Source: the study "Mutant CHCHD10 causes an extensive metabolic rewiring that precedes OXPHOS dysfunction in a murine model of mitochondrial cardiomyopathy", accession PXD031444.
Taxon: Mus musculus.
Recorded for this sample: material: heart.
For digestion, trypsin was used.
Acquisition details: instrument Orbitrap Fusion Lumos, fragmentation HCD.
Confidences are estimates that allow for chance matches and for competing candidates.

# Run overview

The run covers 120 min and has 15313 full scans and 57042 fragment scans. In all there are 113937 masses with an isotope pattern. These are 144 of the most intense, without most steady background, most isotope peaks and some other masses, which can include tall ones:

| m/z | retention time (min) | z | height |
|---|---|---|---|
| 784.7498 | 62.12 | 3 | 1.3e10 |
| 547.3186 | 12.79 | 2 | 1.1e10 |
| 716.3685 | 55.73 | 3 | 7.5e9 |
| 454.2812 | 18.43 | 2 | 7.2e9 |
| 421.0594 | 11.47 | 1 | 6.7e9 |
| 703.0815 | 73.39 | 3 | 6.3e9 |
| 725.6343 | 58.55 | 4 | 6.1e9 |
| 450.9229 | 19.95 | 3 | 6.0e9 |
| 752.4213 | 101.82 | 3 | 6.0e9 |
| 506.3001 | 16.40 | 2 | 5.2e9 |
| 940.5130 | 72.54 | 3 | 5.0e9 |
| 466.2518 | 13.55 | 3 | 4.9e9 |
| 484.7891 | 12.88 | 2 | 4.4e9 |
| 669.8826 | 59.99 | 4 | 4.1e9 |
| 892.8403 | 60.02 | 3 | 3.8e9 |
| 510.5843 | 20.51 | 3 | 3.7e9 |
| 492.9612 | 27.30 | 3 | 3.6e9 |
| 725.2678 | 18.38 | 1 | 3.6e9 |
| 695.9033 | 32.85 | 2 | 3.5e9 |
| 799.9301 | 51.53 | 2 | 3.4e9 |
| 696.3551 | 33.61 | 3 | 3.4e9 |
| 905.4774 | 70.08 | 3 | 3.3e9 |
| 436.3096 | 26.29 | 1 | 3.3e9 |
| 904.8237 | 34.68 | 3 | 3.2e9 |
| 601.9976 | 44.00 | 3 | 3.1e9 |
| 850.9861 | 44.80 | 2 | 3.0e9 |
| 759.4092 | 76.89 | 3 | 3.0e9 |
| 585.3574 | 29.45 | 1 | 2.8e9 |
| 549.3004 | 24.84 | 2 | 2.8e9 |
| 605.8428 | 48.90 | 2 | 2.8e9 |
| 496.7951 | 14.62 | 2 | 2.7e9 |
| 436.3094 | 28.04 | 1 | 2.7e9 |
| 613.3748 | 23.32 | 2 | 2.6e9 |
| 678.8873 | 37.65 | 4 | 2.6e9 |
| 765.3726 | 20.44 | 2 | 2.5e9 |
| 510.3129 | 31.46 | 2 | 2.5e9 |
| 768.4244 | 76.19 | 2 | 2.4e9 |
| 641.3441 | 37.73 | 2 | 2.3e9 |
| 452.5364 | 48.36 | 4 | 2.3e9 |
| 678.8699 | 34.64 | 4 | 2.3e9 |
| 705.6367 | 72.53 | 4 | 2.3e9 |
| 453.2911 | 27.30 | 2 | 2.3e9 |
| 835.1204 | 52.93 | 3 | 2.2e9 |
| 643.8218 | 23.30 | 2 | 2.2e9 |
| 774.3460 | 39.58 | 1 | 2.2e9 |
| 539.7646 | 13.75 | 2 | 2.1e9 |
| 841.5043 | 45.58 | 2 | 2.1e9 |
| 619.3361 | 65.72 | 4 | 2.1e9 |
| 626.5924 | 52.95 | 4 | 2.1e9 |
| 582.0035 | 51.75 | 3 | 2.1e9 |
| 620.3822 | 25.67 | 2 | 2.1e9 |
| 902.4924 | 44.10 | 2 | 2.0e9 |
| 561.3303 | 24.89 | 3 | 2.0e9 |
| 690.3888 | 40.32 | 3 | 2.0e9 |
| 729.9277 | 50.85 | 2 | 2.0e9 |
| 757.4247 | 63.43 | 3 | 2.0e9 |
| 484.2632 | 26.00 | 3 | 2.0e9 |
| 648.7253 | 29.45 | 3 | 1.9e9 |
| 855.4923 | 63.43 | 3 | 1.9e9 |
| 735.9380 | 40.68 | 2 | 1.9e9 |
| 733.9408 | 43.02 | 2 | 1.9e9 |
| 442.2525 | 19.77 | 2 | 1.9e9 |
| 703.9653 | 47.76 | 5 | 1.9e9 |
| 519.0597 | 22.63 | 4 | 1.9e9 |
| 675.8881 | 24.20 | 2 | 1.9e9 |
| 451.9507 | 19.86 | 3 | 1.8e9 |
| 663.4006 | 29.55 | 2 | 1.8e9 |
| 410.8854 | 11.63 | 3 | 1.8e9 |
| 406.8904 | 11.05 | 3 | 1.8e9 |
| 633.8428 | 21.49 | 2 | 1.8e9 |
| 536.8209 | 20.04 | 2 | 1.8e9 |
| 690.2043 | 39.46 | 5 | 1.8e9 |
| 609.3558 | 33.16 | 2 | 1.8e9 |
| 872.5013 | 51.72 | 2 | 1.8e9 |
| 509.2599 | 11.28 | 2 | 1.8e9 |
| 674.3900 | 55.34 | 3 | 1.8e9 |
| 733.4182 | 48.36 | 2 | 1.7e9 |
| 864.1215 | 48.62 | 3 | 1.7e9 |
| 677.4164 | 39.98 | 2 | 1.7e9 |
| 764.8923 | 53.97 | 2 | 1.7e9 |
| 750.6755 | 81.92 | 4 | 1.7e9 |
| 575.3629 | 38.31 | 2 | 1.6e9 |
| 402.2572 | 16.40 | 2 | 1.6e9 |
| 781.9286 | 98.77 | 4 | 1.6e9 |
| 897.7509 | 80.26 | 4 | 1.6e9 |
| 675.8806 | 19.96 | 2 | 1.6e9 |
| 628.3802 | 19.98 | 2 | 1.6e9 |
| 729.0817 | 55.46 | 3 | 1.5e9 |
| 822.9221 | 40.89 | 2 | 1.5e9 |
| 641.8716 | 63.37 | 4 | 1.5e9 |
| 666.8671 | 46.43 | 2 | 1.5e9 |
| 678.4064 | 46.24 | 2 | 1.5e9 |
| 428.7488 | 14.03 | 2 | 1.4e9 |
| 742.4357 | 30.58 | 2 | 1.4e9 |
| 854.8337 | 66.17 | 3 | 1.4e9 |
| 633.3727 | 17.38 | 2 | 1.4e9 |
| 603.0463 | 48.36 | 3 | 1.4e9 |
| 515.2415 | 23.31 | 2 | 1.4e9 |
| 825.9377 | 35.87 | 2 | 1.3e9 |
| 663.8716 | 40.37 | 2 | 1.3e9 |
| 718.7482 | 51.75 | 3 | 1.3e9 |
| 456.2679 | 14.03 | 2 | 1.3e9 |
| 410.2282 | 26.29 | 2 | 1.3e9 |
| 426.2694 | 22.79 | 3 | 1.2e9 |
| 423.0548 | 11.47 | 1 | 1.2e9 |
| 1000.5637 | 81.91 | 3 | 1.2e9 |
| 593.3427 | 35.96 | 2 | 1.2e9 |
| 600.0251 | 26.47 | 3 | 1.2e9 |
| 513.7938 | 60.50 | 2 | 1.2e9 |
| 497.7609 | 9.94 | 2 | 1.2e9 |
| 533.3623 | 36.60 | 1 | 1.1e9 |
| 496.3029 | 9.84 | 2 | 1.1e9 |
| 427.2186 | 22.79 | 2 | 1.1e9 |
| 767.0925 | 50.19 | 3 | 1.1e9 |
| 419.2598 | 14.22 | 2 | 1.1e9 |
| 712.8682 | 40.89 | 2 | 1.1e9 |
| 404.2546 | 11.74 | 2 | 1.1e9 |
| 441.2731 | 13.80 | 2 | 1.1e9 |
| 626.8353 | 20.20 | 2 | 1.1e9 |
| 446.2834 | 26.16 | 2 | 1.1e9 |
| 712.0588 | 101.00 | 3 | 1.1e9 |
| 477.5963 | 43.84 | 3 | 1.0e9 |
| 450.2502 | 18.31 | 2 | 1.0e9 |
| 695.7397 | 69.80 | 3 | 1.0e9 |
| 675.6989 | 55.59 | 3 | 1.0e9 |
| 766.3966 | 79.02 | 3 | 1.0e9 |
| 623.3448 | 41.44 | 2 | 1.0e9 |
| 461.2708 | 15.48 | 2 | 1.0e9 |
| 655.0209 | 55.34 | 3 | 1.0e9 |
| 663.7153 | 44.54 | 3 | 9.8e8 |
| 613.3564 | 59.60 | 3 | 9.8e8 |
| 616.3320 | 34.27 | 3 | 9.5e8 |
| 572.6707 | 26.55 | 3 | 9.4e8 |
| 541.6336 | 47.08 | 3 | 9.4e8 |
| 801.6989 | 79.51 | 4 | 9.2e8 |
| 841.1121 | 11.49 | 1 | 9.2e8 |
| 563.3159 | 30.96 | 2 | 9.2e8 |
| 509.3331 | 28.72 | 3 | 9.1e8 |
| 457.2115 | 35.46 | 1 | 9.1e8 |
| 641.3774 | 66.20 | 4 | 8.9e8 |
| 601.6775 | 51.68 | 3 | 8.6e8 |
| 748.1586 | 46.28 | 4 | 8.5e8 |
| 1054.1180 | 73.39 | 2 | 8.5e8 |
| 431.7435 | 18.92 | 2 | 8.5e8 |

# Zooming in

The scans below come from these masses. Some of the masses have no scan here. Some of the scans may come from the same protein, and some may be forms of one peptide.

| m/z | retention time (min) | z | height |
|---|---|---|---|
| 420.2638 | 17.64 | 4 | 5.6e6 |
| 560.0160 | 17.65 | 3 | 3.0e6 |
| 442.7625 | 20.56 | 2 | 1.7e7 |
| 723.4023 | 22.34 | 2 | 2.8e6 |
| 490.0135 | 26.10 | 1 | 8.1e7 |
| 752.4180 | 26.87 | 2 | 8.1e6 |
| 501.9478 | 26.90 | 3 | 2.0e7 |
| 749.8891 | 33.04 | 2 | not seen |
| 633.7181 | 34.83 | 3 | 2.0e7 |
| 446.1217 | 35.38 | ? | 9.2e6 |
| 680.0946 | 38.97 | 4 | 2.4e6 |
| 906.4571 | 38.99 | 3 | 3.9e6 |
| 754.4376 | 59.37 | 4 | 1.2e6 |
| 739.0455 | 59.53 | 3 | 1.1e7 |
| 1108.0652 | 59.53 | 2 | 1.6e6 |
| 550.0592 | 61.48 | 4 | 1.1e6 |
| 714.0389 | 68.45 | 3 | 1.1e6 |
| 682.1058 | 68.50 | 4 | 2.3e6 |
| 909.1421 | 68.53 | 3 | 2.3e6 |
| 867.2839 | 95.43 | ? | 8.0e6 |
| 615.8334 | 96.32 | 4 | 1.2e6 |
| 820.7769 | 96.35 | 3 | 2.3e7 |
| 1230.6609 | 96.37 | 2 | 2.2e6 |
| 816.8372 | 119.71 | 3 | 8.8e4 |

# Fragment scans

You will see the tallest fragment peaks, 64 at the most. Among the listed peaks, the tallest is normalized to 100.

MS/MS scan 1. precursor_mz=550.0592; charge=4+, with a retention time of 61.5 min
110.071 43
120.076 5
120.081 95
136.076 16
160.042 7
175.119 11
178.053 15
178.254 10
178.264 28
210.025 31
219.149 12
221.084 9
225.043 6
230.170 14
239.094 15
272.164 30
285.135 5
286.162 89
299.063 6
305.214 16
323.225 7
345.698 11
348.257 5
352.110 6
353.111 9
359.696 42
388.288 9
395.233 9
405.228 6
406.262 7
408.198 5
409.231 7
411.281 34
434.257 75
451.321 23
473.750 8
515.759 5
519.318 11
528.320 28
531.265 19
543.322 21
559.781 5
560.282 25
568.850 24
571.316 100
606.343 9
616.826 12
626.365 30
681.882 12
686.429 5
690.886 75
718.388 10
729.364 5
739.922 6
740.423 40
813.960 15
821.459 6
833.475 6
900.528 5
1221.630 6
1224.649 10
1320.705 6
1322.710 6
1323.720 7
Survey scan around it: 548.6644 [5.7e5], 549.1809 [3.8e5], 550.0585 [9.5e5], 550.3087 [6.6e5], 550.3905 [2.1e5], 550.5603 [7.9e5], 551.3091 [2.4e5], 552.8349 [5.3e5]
Peak labels:
mz,ion
175.119,y1 +R
411.281,y4++ +TLK(tmtpro)
519.318,y6++ +TD
568.850,y7++ +V
626.365,y8++ +D
690.886,y9++ +E
740.423,y10++ +V
813.960,y11++ +F
434.257,b1 +(tmtpro)-E
571.316,b2 +H
286.162,b2++
718.388,b3 +F
359.696,b3++
409.231,b4++ +V
473.750,b5++ +E
531.265,b6++ +D
681.882,y9-H2O++
406.262,a1
543.322,a2
285.135,internal HF
110.071,immonium H
120.081,immonium F
305.214,tag ion
Ranking:
#1 (tmtpro)-EHFVEDVTDTLK(tmtpro)R (99%)

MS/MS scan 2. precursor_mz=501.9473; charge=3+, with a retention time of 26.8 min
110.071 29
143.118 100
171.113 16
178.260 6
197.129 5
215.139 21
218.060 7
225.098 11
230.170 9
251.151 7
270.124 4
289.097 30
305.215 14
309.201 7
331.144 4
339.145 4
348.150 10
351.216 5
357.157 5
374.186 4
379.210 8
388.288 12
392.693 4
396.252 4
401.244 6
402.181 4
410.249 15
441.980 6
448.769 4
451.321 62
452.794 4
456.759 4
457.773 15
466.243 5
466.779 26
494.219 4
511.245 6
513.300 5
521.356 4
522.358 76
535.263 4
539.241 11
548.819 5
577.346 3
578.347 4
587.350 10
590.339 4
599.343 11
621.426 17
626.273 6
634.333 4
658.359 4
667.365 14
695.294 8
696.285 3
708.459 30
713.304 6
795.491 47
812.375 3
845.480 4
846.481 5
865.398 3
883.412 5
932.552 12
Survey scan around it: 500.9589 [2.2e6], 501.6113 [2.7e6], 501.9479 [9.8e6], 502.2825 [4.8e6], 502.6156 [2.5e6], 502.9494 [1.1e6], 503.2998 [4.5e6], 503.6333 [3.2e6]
Peak labels:
mz,ion
451.321,y1 +K(tmtpro)
522.358,y2 +A
621.426,y3 +V
708.459,y4 +S
795.491,y5 +S
932.552,y6 +H
466.779,y6++
587.350,y9++ +GAI
667.365,y10++ +C(cam)
171.113,b2 +GL
331.144,b3 +C(cam)
883.412,b9
457.773,y6-H2O++
578.347,y9-H2O++
658.359,y10-H2O++
865.398,b9-H2O
143.118,a2
218.060,internal C(cam)G
225.098,internal HS
251.151,internal IH
289.097,internal C(cam)GA
379.210,internal GAIH
402.181,internal LC(cam)GA
110.071,immonium H
305.215,tag ion
Ranking:
#1 GLC(cam)GAIHSSVAK(tmtpro) (99%)

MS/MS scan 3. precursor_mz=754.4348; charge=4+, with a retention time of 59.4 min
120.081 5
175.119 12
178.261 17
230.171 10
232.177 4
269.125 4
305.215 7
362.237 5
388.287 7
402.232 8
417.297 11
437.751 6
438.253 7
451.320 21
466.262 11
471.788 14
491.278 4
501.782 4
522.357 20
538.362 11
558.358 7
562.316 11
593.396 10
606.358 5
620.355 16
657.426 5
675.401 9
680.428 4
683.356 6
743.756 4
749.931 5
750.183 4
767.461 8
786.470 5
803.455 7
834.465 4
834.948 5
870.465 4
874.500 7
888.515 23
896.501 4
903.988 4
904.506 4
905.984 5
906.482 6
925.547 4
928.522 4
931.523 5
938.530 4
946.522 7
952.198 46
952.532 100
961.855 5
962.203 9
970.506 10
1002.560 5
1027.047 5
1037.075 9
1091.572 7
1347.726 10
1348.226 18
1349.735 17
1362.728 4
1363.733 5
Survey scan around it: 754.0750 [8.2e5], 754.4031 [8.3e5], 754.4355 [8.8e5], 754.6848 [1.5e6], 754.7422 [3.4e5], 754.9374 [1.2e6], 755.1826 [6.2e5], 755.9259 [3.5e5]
Peak labels:
mz,ion
175.119,y1 +R
417.297,y4++ +LLK(tmtpro)
538.362,y6++ +LE
888.515,y14++
1037.075,y17++ +PAE
743.756,y18+++ +R
362.237,b1 +(tmtpro)-G
558.358,b3 +PV
657.426,b4 +V
786.470,b5 +E
471.788,b6++ +R
620.355,b9++ +PAE
834.948,b14++
870.465,b15++ +A
905.984,b16++ +A
970.506,b17++ +E
1027.047,b18++ +L
1091.572,b19++ +E
925.547,b6-NH3
749.931,precursor-H2O++++
750.183,precursor-NH3++++
305.215,tag ion
906.482,b16++ 13C
Ranking:
#1 (tmtpro)-GPVVERPAEPGTSSAAELELLK(tmtpro)R (99%)

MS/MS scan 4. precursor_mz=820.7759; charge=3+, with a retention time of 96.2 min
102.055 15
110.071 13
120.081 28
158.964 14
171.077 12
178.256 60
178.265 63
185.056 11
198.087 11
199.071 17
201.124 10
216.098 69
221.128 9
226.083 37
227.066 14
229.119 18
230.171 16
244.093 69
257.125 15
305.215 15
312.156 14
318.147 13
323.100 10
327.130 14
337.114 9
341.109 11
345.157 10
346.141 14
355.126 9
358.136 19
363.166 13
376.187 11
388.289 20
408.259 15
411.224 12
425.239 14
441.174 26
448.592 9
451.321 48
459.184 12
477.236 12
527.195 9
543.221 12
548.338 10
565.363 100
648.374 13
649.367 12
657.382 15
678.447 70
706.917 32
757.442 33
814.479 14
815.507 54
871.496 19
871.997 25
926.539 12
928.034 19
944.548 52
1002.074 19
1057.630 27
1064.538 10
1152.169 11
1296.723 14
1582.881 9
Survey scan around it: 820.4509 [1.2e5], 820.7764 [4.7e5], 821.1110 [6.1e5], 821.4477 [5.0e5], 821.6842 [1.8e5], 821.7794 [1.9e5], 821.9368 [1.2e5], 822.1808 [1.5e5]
Peak labels:
mz,ion
451.321,y1 +K(tmtpro)
565.363,y2 +N
678.447,y3 +L
815.507,y4 +H
408.259,y4++
944.548,y5 +E
1057.630,y6 +I
657.382,y8++ +QQ
706.917,y9++ +V
757.442,y10++ +T
871.496,y12++ +DL
928.034,y13++ +L
244.093,b2 +NE
358.136,b3 +N
459.184,b4 +T
548.338,y2-NH3
926.539,y5-H2O
1296.723,y8-NH3
648.374,y8-H2O++
226.083,b2-H2O
227.066,b2-NH3
341.109,b3-NH3
441.174,b4-H2O
216.098,a2
201.124,internal TV
229.119,internal LD
257.125,internal QQ
345.157,internal NTF-H2O
363.166,internal NTF
376.187,internal FLD
477.236,internal TFLD
102.055,immonium E
110.071,immonium H
120.081,immonium F
305.215,tag ion
871.997,y12++ 13C
Ranking:
#1 NENTFLDLTVQQIEHLNK(tmtpro) (99%)

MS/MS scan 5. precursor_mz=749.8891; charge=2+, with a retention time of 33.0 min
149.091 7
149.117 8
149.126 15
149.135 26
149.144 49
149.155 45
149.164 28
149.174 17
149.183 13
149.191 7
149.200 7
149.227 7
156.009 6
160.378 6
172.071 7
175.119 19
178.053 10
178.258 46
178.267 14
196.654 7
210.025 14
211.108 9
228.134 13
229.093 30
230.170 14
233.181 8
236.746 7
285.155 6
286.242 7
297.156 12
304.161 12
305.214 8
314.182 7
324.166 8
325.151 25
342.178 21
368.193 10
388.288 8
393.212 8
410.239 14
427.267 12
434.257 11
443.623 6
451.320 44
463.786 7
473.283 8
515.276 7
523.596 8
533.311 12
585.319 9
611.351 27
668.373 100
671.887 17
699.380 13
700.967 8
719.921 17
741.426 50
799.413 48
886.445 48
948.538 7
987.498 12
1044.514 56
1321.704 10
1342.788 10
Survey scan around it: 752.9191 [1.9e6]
Peak labels:
mz,ion
451.320,y1 +K(tmtpro)
611.351,y2 +C(cam)
668.373,y3 +G
799.413,y4 +M
886.445,y5 +S
987.498,y6 +T
1044.514,y7 +G
228.134,b2 +LN
285.155,b3 +G
342.178,b4 +G
211.108,b2-NH3
324.166,b4-H2O
325.151,b4-NH3
314.182,a4
229.093,internal NGG
305.214,tag ion
Ranking:
#1 LNGGLGTSMGC(cam)K(tmtpro) (99%)

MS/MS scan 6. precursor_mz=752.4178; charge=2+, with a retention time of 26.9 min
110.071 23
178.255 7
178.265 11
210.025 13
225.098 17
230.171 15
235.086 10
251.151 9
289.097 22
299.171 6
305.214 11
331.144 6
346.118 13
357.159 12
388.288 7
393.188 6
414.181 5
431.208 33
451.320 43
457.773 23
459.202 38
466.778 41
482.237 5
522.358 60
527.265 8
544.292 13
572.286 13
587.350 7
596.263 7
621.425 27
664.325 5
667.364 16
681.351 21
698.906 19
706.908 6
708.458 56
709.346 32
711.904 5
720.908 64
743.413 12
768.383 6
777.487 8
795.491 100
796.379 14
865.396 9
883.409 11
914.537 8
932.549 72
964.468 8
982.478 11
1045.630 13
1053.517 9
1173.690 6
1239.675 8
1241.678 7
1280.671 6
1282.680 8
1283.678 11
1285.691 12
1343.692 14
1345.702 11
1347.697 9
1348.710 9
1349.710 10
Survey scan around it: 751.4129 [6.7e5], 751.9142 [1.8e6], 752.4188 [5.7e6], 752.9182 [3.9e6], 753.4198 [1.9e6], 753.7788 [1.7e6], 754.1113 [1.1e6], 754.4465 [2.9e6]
The same neutral mass as scan 2, in a different charge state and at about the same time. Shared peaks include that scan's y2, y3, y4, y5, y6, y6++, y9++ and y10++.
Peak labels:
mz,ion
451.320,y1 +K(tmtpro)
522.358,y2 +A
621.425,y3 +V
708.458,y4 +S
795.491,y5 +S
932.549,y6 +H
466.778,y6++
1045.630,y7 +I
1173.690,y9 +GA
587.350,y9++
667.364,y10++ +C(cam)
331.144,b3 +GLC(cam)
459.202,b5 +GA
572.286,b6 +I
709.346,b7 +H
796.379,b8 +S
883.409,b9 +S
982.478,b10 +V
1053.517,b11 +A
527.265,b11++
777.487,y5-H2O
914.537,y6-H2O
457.773,y6-H2O++
865.396,b9-H2O
964.468,b10-H2O
431.208,a5
544.292,a6
681.351,a7
768.383,a8
743.413,precursor-H2O++
225.098,internal HS
251.151,internal IH
289.097,internal C(cam)GA
110.071,immonium H
305.214,tag ion
Ranking:
#1 GLC(cam)GAIHSSVAK(tmtpro) (99%)

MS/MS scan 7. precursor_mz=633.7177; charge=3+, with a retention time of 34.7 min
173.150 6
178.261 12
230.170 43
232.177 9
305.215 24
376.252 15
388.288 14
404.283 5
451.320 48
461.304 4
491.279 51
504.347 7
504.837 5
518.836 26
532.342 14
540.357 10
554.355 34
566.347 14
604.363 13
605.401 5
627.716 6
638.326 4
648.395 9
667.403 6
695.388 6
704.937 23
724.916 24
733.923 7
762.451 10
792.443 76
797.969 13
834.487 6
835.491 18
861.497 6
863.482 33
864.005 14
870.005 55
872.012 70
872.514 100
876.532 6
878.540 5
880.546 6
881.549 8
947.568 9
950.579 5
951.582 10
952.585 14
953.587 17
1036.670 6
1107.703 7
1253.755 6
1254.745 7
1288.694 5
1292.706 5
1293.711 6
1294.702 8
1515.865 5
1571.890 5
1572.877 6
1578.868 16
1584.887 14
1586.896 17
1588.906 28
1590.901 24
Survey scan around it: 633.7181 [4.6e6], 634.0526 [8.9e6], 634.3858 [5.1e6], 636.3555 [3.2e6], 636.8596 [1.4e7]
Peak labels:
mz,ion
451.320,y1 +K(tmtpro)
566.347,y2 +D
695.388,y3 +E
792.443,y4 +P
863.482,y5 +A
648.395,y6++ +K(tmtpro)
704.937,y7++ +I
762.451,y8++ +D
376.252,b1 +(tmtpro)-A
491.279,b2 +D
604.363,b3 +I
1036.670,b4 +K(tmtpro)
518.836,b4++
1107.703,b5 +A
554.355,b5++
667.403,b7++ +PE
724.916,b8++ +D
627.716,precursor-H2O+++
305.215,tag ion
Ranking:
#1 (tmtpro)-ADIK(tmtpro)APEDK(tmtpro) (99%)

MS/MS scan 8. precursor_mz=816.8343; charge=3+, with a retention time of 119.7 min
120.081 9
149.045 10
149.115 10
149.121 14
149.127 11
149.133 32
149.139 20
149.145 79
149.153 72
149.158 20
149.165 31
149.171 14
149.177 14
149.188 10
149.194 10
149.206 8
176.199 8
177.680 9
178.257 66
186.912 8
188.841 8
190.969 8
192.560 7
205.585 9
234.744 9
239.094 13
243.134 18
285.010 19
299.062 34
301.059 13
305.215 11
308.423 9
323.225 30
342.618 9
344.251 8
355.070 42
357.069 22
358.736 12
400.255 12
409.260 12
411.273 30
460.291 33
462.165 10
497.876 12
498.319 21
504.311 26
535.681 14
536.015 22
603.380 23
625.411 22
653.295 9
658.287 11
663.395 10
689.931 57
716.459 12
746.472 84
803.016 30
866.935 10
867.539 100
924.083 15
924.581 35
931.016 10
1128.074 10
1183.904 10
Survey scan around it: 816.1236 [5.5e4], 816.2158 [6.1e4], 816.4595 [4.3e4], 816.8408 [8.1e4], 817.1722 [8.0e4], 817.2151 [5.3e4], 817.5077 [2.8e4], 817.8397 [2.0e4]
Peak labels:
mz,ion
504.311,b2 +(tmtpro)-QA
603.380,b3 +V
716.459,b4 +I
625.411,b6++ +TK(tmtpro)
689.931,b7++ +E
746.472,b8++ +L
803.016,b9++ +I
867.539,b10++ +E
924.083,b11++ +I
305.215,tag ion
Ranking:
#1 (tmtpro)-QAVITK(tmtpro)ELIEIISGAAAL (99%)

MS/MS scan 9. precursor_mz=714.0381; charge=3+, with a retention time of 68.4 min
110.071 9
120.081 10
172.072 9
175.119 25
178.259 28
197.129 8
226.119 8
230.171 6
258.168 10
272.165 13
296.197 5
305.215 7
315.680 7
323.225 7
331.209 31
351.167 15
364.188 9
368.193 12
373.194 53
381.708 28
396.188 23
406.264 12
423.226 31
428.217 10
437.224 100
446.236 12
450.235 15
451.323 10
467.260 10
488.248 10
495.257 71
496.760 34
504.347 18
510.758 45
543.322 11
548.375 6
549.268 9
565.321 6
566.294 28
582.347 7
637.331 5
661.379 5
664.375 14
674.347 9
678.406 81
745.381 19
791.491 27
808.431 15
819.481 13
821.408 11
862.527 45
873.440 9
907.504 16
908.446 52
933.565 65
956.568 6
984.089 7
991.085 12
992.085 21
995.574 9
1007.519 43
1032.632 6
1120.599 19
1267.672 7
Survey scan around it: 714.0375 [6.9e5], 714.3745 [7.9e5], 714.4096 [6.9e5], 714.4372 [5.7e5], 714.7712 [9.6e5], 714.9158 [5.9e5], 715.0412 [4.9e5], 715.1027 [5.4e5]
Peak labels:
mz,ion
175.119,y1 +R
331.209,y3 +VG
446.236,y4 +D
674.347,y5 +K(succ)
821.408,y6 +F
908.446,y7 +S
1007.519,y8 +V
1120.599,y9 +L
1267.672,y10 +F
406.264,b1 +(tmtpro)-T
543.322,b2 +H
272.165,b2++
315.680,b3++ +S
745.381,b4 +D
373.194,b4++
873.440,b5 +Q
437.224,b5++
510.758,b6++ +F
495.257,y8-H2O++
364.188,b4-H2O++
110.071,immonium H
120.081,immonium F
305.215,tag ion
Ranking:
#1 (tmtpro)-THSDQFLVSFK(succ)DVGR (90%)

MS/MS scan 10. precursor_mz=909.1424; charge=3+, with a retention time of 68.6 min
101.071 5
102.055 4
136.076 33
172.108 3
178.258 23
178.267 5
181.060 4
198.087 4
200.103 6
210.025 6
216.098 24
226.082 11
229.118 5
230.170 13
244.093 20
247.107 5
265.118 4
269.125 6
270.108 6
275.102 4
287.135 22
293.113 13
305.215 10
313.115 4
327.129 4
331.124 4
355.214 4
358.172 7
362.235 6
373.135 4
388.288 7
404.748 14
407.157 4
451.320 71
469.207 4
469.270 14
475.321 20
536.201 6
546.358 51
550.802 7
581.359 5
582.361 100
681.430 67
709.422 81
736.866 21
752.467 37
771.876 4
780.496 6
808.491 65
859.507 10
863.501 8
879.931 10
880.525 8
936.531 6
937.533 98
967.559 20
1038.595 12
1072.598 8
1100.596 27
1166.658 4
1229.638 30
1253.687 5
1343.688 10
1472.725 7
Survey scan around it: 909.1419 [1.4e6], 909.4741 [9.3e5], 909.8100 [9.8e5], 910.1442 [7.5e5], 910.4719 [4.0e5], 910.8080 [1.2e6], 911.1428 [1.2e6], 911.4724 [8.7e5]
Peak labels:
mz,ion
451.320,y1 +K(tmtpro)
582.361,y2 +M
681.430,y3 +V
752.467,y4 +A
880.525,y5 +Q
967.559,y6 +S
1038.595,y7 +A
1166.658,y8 +Q
1253.687,y9 +S
362.235,b1 +(tmtpro)-G
475.321,b2 +L
546.358,b3 +A
709.422,b4 +Y
808.491,b5 +V
937.533,b6 +E
1100.596,b7 +Y
1229.638,b8 +E
1343.688,b9 +N
1472.725,b10 +E
863.501,y5-NH3
780.496,a5
1072.598,a7
172.108,internal QA-CO
198.087,internal SQ-H2O
200.103,internal QA
216.098,internal SQ
226.082,internal EN-H2O
229.118,internal VE
244.093,internal EN
265.118,internal EY-CO
269.125,internal SQA-H2O
275.102,internal EY-H2O
287.135,internal SQA
293.113,internal EY
313.115,internal NES-H2O
331.124,internal NES
358.172,internal ASQA
373.135,internal ENE
407.157,internal YEN
536.201,internal EYEN
101.071,immonium Q
102.055,immonium E
136.076,immonium Y
305.215,tag ion
Ranking:
#1 (tmtpro)-GLAYVEYENESQASQAVMK(tmtpro) (99%)

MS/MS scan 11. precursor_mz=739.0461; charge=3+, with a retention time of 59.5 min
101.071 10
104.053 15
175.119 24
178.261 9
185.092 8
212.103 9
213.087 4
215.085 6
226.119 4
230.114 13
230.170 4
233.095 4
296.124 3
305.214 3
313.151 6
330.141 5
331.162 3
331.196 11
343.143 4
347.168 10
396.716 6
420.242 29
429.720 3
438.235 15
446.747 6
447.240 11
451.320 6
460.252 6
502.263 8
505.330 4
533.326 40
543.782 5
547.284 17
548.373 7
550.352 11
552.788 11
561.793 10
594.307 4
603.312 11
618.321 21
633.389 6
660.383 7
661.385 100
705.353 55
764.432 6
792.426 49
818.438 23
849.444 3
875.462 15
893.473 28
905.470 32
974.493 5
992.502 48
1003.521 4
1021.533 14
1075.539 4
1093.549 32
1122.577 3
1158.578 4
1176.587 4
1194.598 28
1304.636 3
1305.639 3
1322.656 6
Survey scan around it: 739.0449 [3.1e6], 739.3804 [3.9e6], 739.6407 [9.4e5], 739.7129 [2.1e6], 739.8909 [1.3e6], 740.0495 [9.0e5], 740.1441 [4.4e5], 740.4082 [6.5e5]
Peak labels:
mz,ion
175.119,y1 +R
347.168,y3 +GD
460.252,y4 +L
547.284,y5 +S
618.321,y6 +A
705.353,y7 +S
818.438,y8 +L
905.470,y9 +S
992.502,y10 +S
1093.549,y11 +T
1194.598,y12 +T
1322.656,y13 +Q
420.242,b1 +(tmtpro)-D
533.326,b2 +I
661.385,b3 +Q
792.426,b4 +M
893.473,b5 +T
1021.533,b6 +Q
1122.577,b7 +T
330.141,y3-NH3
974.493,y10-H2O
1075.539,y11-H2O
1176.587,y12-H2O
1304.636,y13-H2O
1305.639,y13-NH3
875.462,b5-H2O
1003.521,b6-H2O
505.330,a2
633.389,a3
764.432,a4
212.103,internal TQ-H2O
215.085,internal MT-H2O
230.114,internal TQ
233.095,internal MT
313.151,internal TQT-H2O
331.162,internal TQT
101.071,immonium Q
104.053,immonium M
305.214,tag ion
Ranking:
#1 (tmtpro)-DIQMTQTTSSLSASLGDR (99%)

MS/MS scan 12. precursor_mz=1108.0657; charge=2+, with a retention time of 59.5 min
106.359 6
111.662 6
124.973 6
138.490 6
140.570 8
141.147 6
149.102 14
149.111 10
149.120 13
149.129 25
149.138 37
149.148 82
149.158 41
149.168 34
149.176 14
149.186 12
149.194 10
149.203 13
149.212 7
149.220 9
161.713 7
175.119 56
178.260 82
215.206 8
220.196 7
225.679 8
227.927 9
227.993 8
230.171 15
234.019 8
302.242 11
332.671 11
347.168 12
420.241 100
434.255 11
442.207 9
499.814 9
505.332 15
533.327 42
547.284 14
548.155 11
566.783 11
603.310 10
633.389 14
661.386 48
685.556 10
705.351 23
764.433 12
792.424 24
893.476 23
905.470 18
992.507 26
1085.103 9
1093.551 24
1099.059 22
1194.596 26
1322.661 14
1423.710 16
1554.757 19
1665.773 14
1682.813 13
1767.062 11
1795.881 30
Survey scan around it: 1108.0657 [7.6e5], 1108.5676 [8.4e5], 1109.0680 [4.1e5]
The same neutral mass as scan 11, in a different charge state and at about the same time. Recurring here: scan 11's y3, y5, y7, y9, y10, y11, y12 and y13.
Peak labels:
mz,ion
175.119,y1 +R
347.168,y3 +GD
547.284,y5 +SL
705.351,y7 +SA
905.470,y9 +SL
992.507,y10 +S
1093.551,y11 +T
1194.596,y12 +T
1322.661,y13 +Q
1423.710,y14 +T
1554.757,y15 +M
1682.813,y16 +Q
1795.881,y17 +I
420.241,b1 +(tmtpro)-D
533.327,b2 +I
661.386,b3 +Q
792.424,b4 +M
893.476,b5 +T
1665.773,y16-NH3
505.332,a2
633.389,a3
764.433,a4
1099.059,precursor-H2O++
Ranking:
#1 (tmtpro)-DIQMTQTTSSLSASLGDR (99%)

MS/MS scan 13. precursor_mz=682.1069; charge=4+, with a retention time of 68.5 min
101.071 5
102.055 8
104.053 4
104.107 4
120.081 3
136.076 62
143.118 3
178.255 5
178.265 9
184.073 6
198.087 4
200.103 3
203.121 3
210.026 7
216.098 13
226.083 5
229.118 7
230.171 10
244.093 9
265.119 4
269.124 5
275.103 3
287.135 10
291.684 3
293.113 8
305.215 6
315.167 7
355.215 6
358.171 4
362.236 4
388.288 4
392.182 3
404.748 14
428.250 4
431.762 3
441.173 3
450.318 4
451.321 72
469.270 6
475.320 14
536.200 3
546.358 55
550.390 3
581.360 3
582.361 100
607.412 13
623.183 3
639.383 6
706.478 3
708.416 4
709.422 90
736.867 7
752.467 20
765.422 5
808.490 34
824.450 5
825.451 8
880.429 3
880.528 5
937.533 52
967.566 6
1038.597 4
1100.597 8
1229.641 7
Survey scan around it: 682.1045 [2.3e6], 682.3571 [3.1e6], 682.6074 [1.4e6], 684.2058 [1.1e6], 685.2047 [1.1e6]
Same neutral mass as scan 10, at another charge and at about the same time. Recurring here: that scan's b7, b8, y1, y2, y4, y5, y6 and y7.
Peak labels:
mz,ion
451.321,y1 +K(tmtpro)
582.361,y2 +M
291.684,y2++
752.467,y4 +AV
880.528,y5 +Q
967.566,y6 +S
1038.597,y7 +A
362.236,b1 +(tmtpro)-G
475.320,b2 +L
546.358,b3 +A
709.422,b4 +Y
808.490,b5 +V
937.533,b6 +E
1100.597,b7 +Y
1229.641,b8 +E
198.087,internal SQ-H2O
200.103,internal QA
216.098,internal SQ
226.083,internal EN-H2O
229.118,internal VE
244.093,internal EN
265.119,internal EY-CO
269.124,internal SQA-H2O
275.103,internal EY-H2O
287.135,internal SQA
293.113,internal EY
358.171,internal ASQA
392.182,internal YVE
536.200,internal EYEN
101.071,immonium Q
102.055,immonium E
104.053,immonium M
136.076,immonium Y
305.215,tag ion
Ranking:
#1 (tmtpro)-GLAYVEYENESQASQAVMK(tmtpro) (99%)

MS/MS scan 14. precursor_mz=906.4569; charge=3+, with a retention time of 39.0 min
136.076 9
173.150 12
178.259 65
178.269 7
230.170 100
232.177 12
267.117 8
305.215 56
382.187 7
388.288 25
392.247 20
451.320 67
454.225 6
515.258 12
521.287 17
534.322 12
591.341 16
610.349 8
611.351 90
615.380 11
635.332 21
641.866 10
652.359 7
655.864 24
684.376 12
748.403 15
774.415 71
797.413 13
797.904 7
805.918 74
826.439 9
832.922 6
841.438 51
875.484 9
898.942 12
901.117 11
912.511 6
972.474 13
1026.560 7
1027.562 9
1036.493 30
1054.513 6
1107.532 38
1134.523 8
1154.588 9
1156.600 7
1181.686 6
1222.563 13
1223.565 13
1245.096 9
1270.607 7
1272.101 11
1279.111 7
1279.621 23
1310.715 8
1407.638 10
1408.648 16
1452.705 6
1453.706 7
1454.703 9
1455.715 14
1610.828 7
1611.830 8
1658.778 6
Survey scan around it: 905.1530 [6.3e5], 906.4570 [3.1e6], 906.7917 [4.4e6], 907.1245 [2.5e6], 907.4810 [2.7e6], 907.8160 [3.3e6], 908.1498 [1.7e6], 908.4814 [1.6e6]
Peak labels:
mz,ion
451.320,y1 +K(tmtpro)
611.351,y2 +C(cam)
774.415,y3 +Y
1036.493,y5 +MM
1107.532,y6 +A
1222.563,y7 +D
1407.638,y9 +GQ
392.247,b1 +(tmtpro)-S
521.287,b2 +E
635.332,b3 +N
534.322,b4++ +K(tmtpro)
1181.686,b5 +N
591.341,b5++
1310.715,b6 +E
655.864,b6++
684.376,b7++ +G
748.403,b8++ +Q
1610.828,b9 +D
805.918,b9++
841.438,b10++ +A
972.474,b12++ +MM
832.922,b10-NH3++
136.076,immonium Y
305.215,tag ion
1223.565,y7 13C
1408.648,y9 13C
1611.830,b9 13C
Ranking:
#1 (tmtpro)-SENK(tmtpro)NEGQDAMMYC(cam)K(tmtpro) (99%)

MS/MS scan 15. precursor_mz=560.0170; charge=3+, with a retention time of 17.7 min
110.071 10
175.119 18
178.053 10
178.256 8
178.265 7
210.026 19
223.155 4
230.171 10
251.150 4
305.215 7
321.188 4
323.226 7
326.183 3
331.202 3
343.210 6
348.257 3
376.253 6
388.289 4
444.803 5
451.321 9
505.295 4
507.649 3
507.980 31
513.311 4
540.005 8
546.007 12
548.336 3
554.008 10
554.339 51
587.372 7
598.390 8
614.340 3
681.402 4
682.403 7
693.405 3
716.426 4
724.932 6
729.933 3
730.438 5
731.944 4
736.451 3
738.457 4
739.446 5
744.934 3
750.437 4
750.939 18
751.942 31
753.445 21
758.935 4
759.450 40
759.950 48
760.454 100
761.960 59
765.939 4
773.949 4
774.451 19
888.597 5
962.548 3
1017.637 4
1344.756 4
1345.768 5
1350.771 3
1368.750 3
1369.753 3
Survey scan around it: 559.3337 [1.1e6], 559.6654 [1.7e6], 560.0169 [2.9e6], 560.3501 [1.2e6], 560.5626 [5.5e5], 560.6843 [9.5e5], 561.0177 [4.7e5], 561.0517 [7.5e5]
Peak labels:
mz,ion
175.119,y1 +R
343.210,y3 +PA
888.597,y5 +LK(tmtpro)
444.803,y5++
1017.637,y6 +E
587.372,y7++ +R
376.253,b1 +(tmtpro)-A
505.295,b2 +E
331.202,b3++ +R
326.183,y3-NH3
348.257,a1
554.008,precursor-H2O+++
554.339,precursor-NH3+++
305.215,tag ion
Ranking:
#1 (tmtpro)-AERELK(tmtpro)PAR (99%)

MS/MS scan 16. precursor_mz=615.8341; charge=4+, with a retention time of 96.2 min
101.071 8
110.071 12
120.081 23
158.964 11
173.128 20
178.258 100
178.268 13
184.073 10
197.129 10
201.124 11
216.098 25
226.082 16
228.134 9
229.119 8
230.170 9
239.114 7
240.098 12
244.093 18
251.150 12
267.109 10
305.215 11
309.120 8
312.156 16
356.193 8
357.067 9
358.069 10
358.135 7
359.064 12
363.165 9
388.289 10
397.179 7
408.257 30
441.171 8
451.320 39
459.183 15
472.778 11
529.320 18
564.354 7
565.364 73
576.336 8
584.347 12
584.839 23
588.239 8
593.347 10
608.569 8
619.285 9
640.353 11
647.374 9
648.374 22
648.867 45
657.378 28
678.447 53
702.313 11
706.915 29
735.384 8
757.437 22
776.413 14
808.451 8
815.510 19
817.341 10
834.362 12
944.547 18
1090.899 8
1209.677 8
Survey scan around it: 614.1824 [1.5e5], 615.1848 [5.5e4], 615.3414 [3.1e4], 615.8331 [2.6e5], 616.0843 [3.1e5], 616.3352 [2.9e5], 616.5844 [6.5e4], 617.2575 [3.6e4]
Same neutral mass as scan 4, in a different charge state and at about the same time. Shared peaks include that scan's y2, y3, y4, y4++, y5, y8++, y9++ and y10++.
Peak labels:
mz,ion
451.320,y1 +K(tmtpro)
565.364,y2 +N
678.447,y3 +L
815.510,y4 +H
408.257,y4++
944.547,y5 +E
472.778,y5++
529.320,y6++ +I
593.347,y7++ +Q
657.378,y8++ +Q
706.915,y9++ +V
757.437,y10++ +T
244.093,b2 +NE
358.135,b3 +N
459.183,b4 +T
834.362,b7 +FLD
584.347,y7-H2O++
584.839,y7-NH3++
648.374,y8-H2O++
648.867,y8-NH3++
226.082,b2-H2O
441.171,b4-H2O
588.239,b5-H2O
702.313,b6-NH3
817.341,b7-NH3
216.098,a2
173.128,internal TV-CO
201.124,internal TV
228.134,internal VQ
229.119,internal LD
239.114,internal EH-CO
251.150,internal HL
267.109,internal EH
356.193,internal VQQ
363.165,internal NTF
101.071,immonium Q
110.071,immonium H
120.081,immonium F
305.215,tag ion
Ranking:
#1 NENTFLDLTVQQIEHLNK(tmtpro) (99%)

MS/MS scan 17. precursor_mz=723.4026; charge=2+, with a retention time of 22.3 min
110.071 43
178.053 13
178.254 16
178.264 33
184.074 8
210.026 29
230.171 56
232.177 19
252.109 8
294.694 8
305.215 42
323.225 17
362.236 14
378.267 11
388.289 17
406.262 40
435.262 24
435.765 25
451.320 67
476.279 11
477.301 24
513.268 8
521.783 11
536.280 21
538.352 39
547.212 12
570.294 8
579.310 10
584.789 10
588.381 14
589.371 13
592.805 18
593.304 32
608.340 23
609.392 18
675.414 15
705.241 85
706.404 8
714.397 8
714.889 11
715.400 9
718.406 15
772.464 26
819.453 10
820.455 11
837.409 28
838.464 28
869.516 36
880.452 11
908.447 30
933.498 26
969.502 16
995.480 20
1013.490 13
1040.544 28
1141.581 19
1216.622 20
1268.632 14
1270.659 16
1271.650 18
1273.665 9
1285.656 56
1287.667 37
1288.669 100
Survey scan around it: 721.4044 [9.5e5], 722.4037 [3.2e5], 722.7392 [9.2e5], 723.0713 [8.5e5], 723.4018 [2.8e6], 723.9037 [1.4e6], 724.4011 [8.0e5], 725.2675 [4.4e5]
Peak labels:
mz,ion
451.320,y1 +K(tmtpro)
538.352,y2 +S
609.392,y3 +A
838.464,y5 +DN
969.502,y6 +M
1040.544,y7 +A
406.262,b1 +(tmtpro)-T
477.301,b2 +A
608.340,b3 +M
837.409,b5 +DN
908.447,b6 +A
995.480,b7 +S
706.404,y4-NH3
820.455,y5-H2O
378.267,a1
880.452,a6
714.397,precursor-H2O++
714.889,precursor-NH3++
305.215,tag ion
Ranking:
#1 (tmtpro)-TAMDNASK(tmtpro) (99%)

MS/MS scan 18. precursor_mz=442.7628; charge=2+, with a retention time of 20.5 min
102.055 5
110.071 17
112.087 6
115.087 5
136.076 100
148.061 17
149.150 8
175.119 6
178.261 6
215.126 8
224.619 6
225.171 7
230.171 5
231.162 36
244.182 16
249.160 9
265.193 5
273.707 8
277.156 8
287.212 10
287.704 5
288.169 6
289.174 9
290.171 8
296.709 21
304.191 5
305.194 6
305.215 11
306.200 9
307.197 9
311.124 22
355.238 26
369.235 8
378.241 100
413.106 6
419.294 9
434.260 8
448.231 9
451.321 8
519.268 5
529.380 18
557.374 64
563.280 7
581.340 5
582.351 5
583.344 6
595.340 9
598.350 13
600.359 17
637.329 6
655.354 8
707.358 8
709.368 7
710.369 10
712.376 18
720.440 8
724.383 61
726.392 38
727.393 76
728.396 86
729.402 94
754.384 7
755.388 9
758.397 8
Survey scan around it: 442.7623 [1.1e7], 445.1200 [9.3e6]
Peak labels: none made
Ranking: no reliable match

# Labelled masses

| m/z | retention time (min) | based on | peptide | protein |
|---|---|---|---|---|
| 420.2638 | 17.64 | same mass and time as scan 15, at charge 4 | (tmtpro)-AERELK(tmtpro)PAR | Atp5f1c |
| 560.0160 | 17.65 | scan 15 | (tmtpro)-AERELK(tmtpro)PAR | Atp5f1c |
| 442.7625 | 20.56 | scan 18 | not assigned | - |
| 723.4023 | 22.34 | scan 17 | (tmtpro)-TAMDNASK(tmtpro) | Atp5f1c |
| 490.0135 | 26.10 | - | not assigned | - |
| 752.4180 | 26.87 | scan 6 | GLC(cam)GAIHSSVAK(tmtpro) | Atp5f1c |
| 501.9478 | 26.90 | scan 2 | GLC(cam)GAIHSSVAK(tmtpro) | Atp5f1c |
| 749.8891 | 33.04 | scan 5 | LNGGLGTSMGC(cam)K(tmtpro) | Ugp2 |
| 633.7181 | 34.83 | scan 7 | (tmtpro)-ADIK(tmtpro)APEDK(tmtpro) | Atp5f1c |
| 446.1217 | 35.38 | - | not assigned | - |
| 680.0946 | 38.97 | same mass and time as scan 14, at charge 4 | (tmtpro)-SENK(tmtpro)NEGQDAMMYC(cam)K(tmtpro) | Nptn |
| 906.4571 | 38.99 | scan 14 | (tmtpro)-SENK(tmtpro)NEGQDAMMYC(cam)K(tmtpro) | Nptn |
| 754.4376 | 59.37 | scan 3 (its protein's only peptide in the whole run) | (tmtpro)-GPVVERPAEPGTSSAAELELLK(tmtpro)R | Pm20d2 (rests on one peptide) |
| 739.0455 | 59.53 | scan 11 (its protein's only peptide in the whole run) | (tmtpro)-DIQMTQTTSSLSASLGDR | Ig-like domain-containing protein (I6L991) (rests on one peptide) |
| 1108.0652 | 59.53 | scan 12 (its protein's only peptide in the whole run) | (tmtpro)-DIQMTQTTSSLSASLGDR | Ig-like domain-containing protein (I6L991) (rests on one peptide) |
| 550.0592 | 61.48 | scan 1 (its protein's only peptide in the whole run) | (tmtpro)-EHFVEDVTDTLK(tmtpro)R | Arap3 (rests on one peptide) |
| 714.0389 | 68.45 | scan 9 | (tmtpro)-THSDQFLVSFK(succ)DVGR | Atp5f1c |
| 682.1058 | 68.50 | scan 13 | (tmtpro)-GLAYVEYENESQASQAVMK(tmtpro) | Sart3 |
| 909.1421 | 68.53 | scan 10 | (tmtpro)-GLAYVEYENESQASQAVMK(tmtpro) | Sart3 |
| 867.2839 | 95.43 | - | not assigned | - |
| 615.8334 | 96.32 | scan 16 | NENTFLDLTVQQIEHLNK(tmtpro) | Ugp2 |
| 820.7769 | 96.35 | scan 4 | NENTFLDLTVQQIEHLNK(tmtpro) | Ugp2 |
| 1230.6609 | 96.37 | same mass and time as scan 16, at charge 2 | NENTFLDLTVQQIEHLNK(tmtpro) | Ugp2 |
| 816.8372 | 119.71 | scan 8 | (tmtpro)-QAVITK(tmtpro)ELIEIISGAAAL | Atp5f1c |

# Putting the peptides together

- Scans 2, 6, 7, 8, 9, 15 and 17: 6 peptides of ATP synthase F(1) complex subunit gamma, mitochondrial (Atp5f1c, Q91VR2). These scans cover residues 59-67, 80-88, 101-112, 144-158, 255-262 and 280-297 of its 298 residues.
- Scans 4, 5 and 16: 2 peptides of UTP--glucose-1-phosphate uridylyltransferase (Ugp2, Q91ZJ5). These scans cover residues 113-124 and 134-151 of its 508 residues.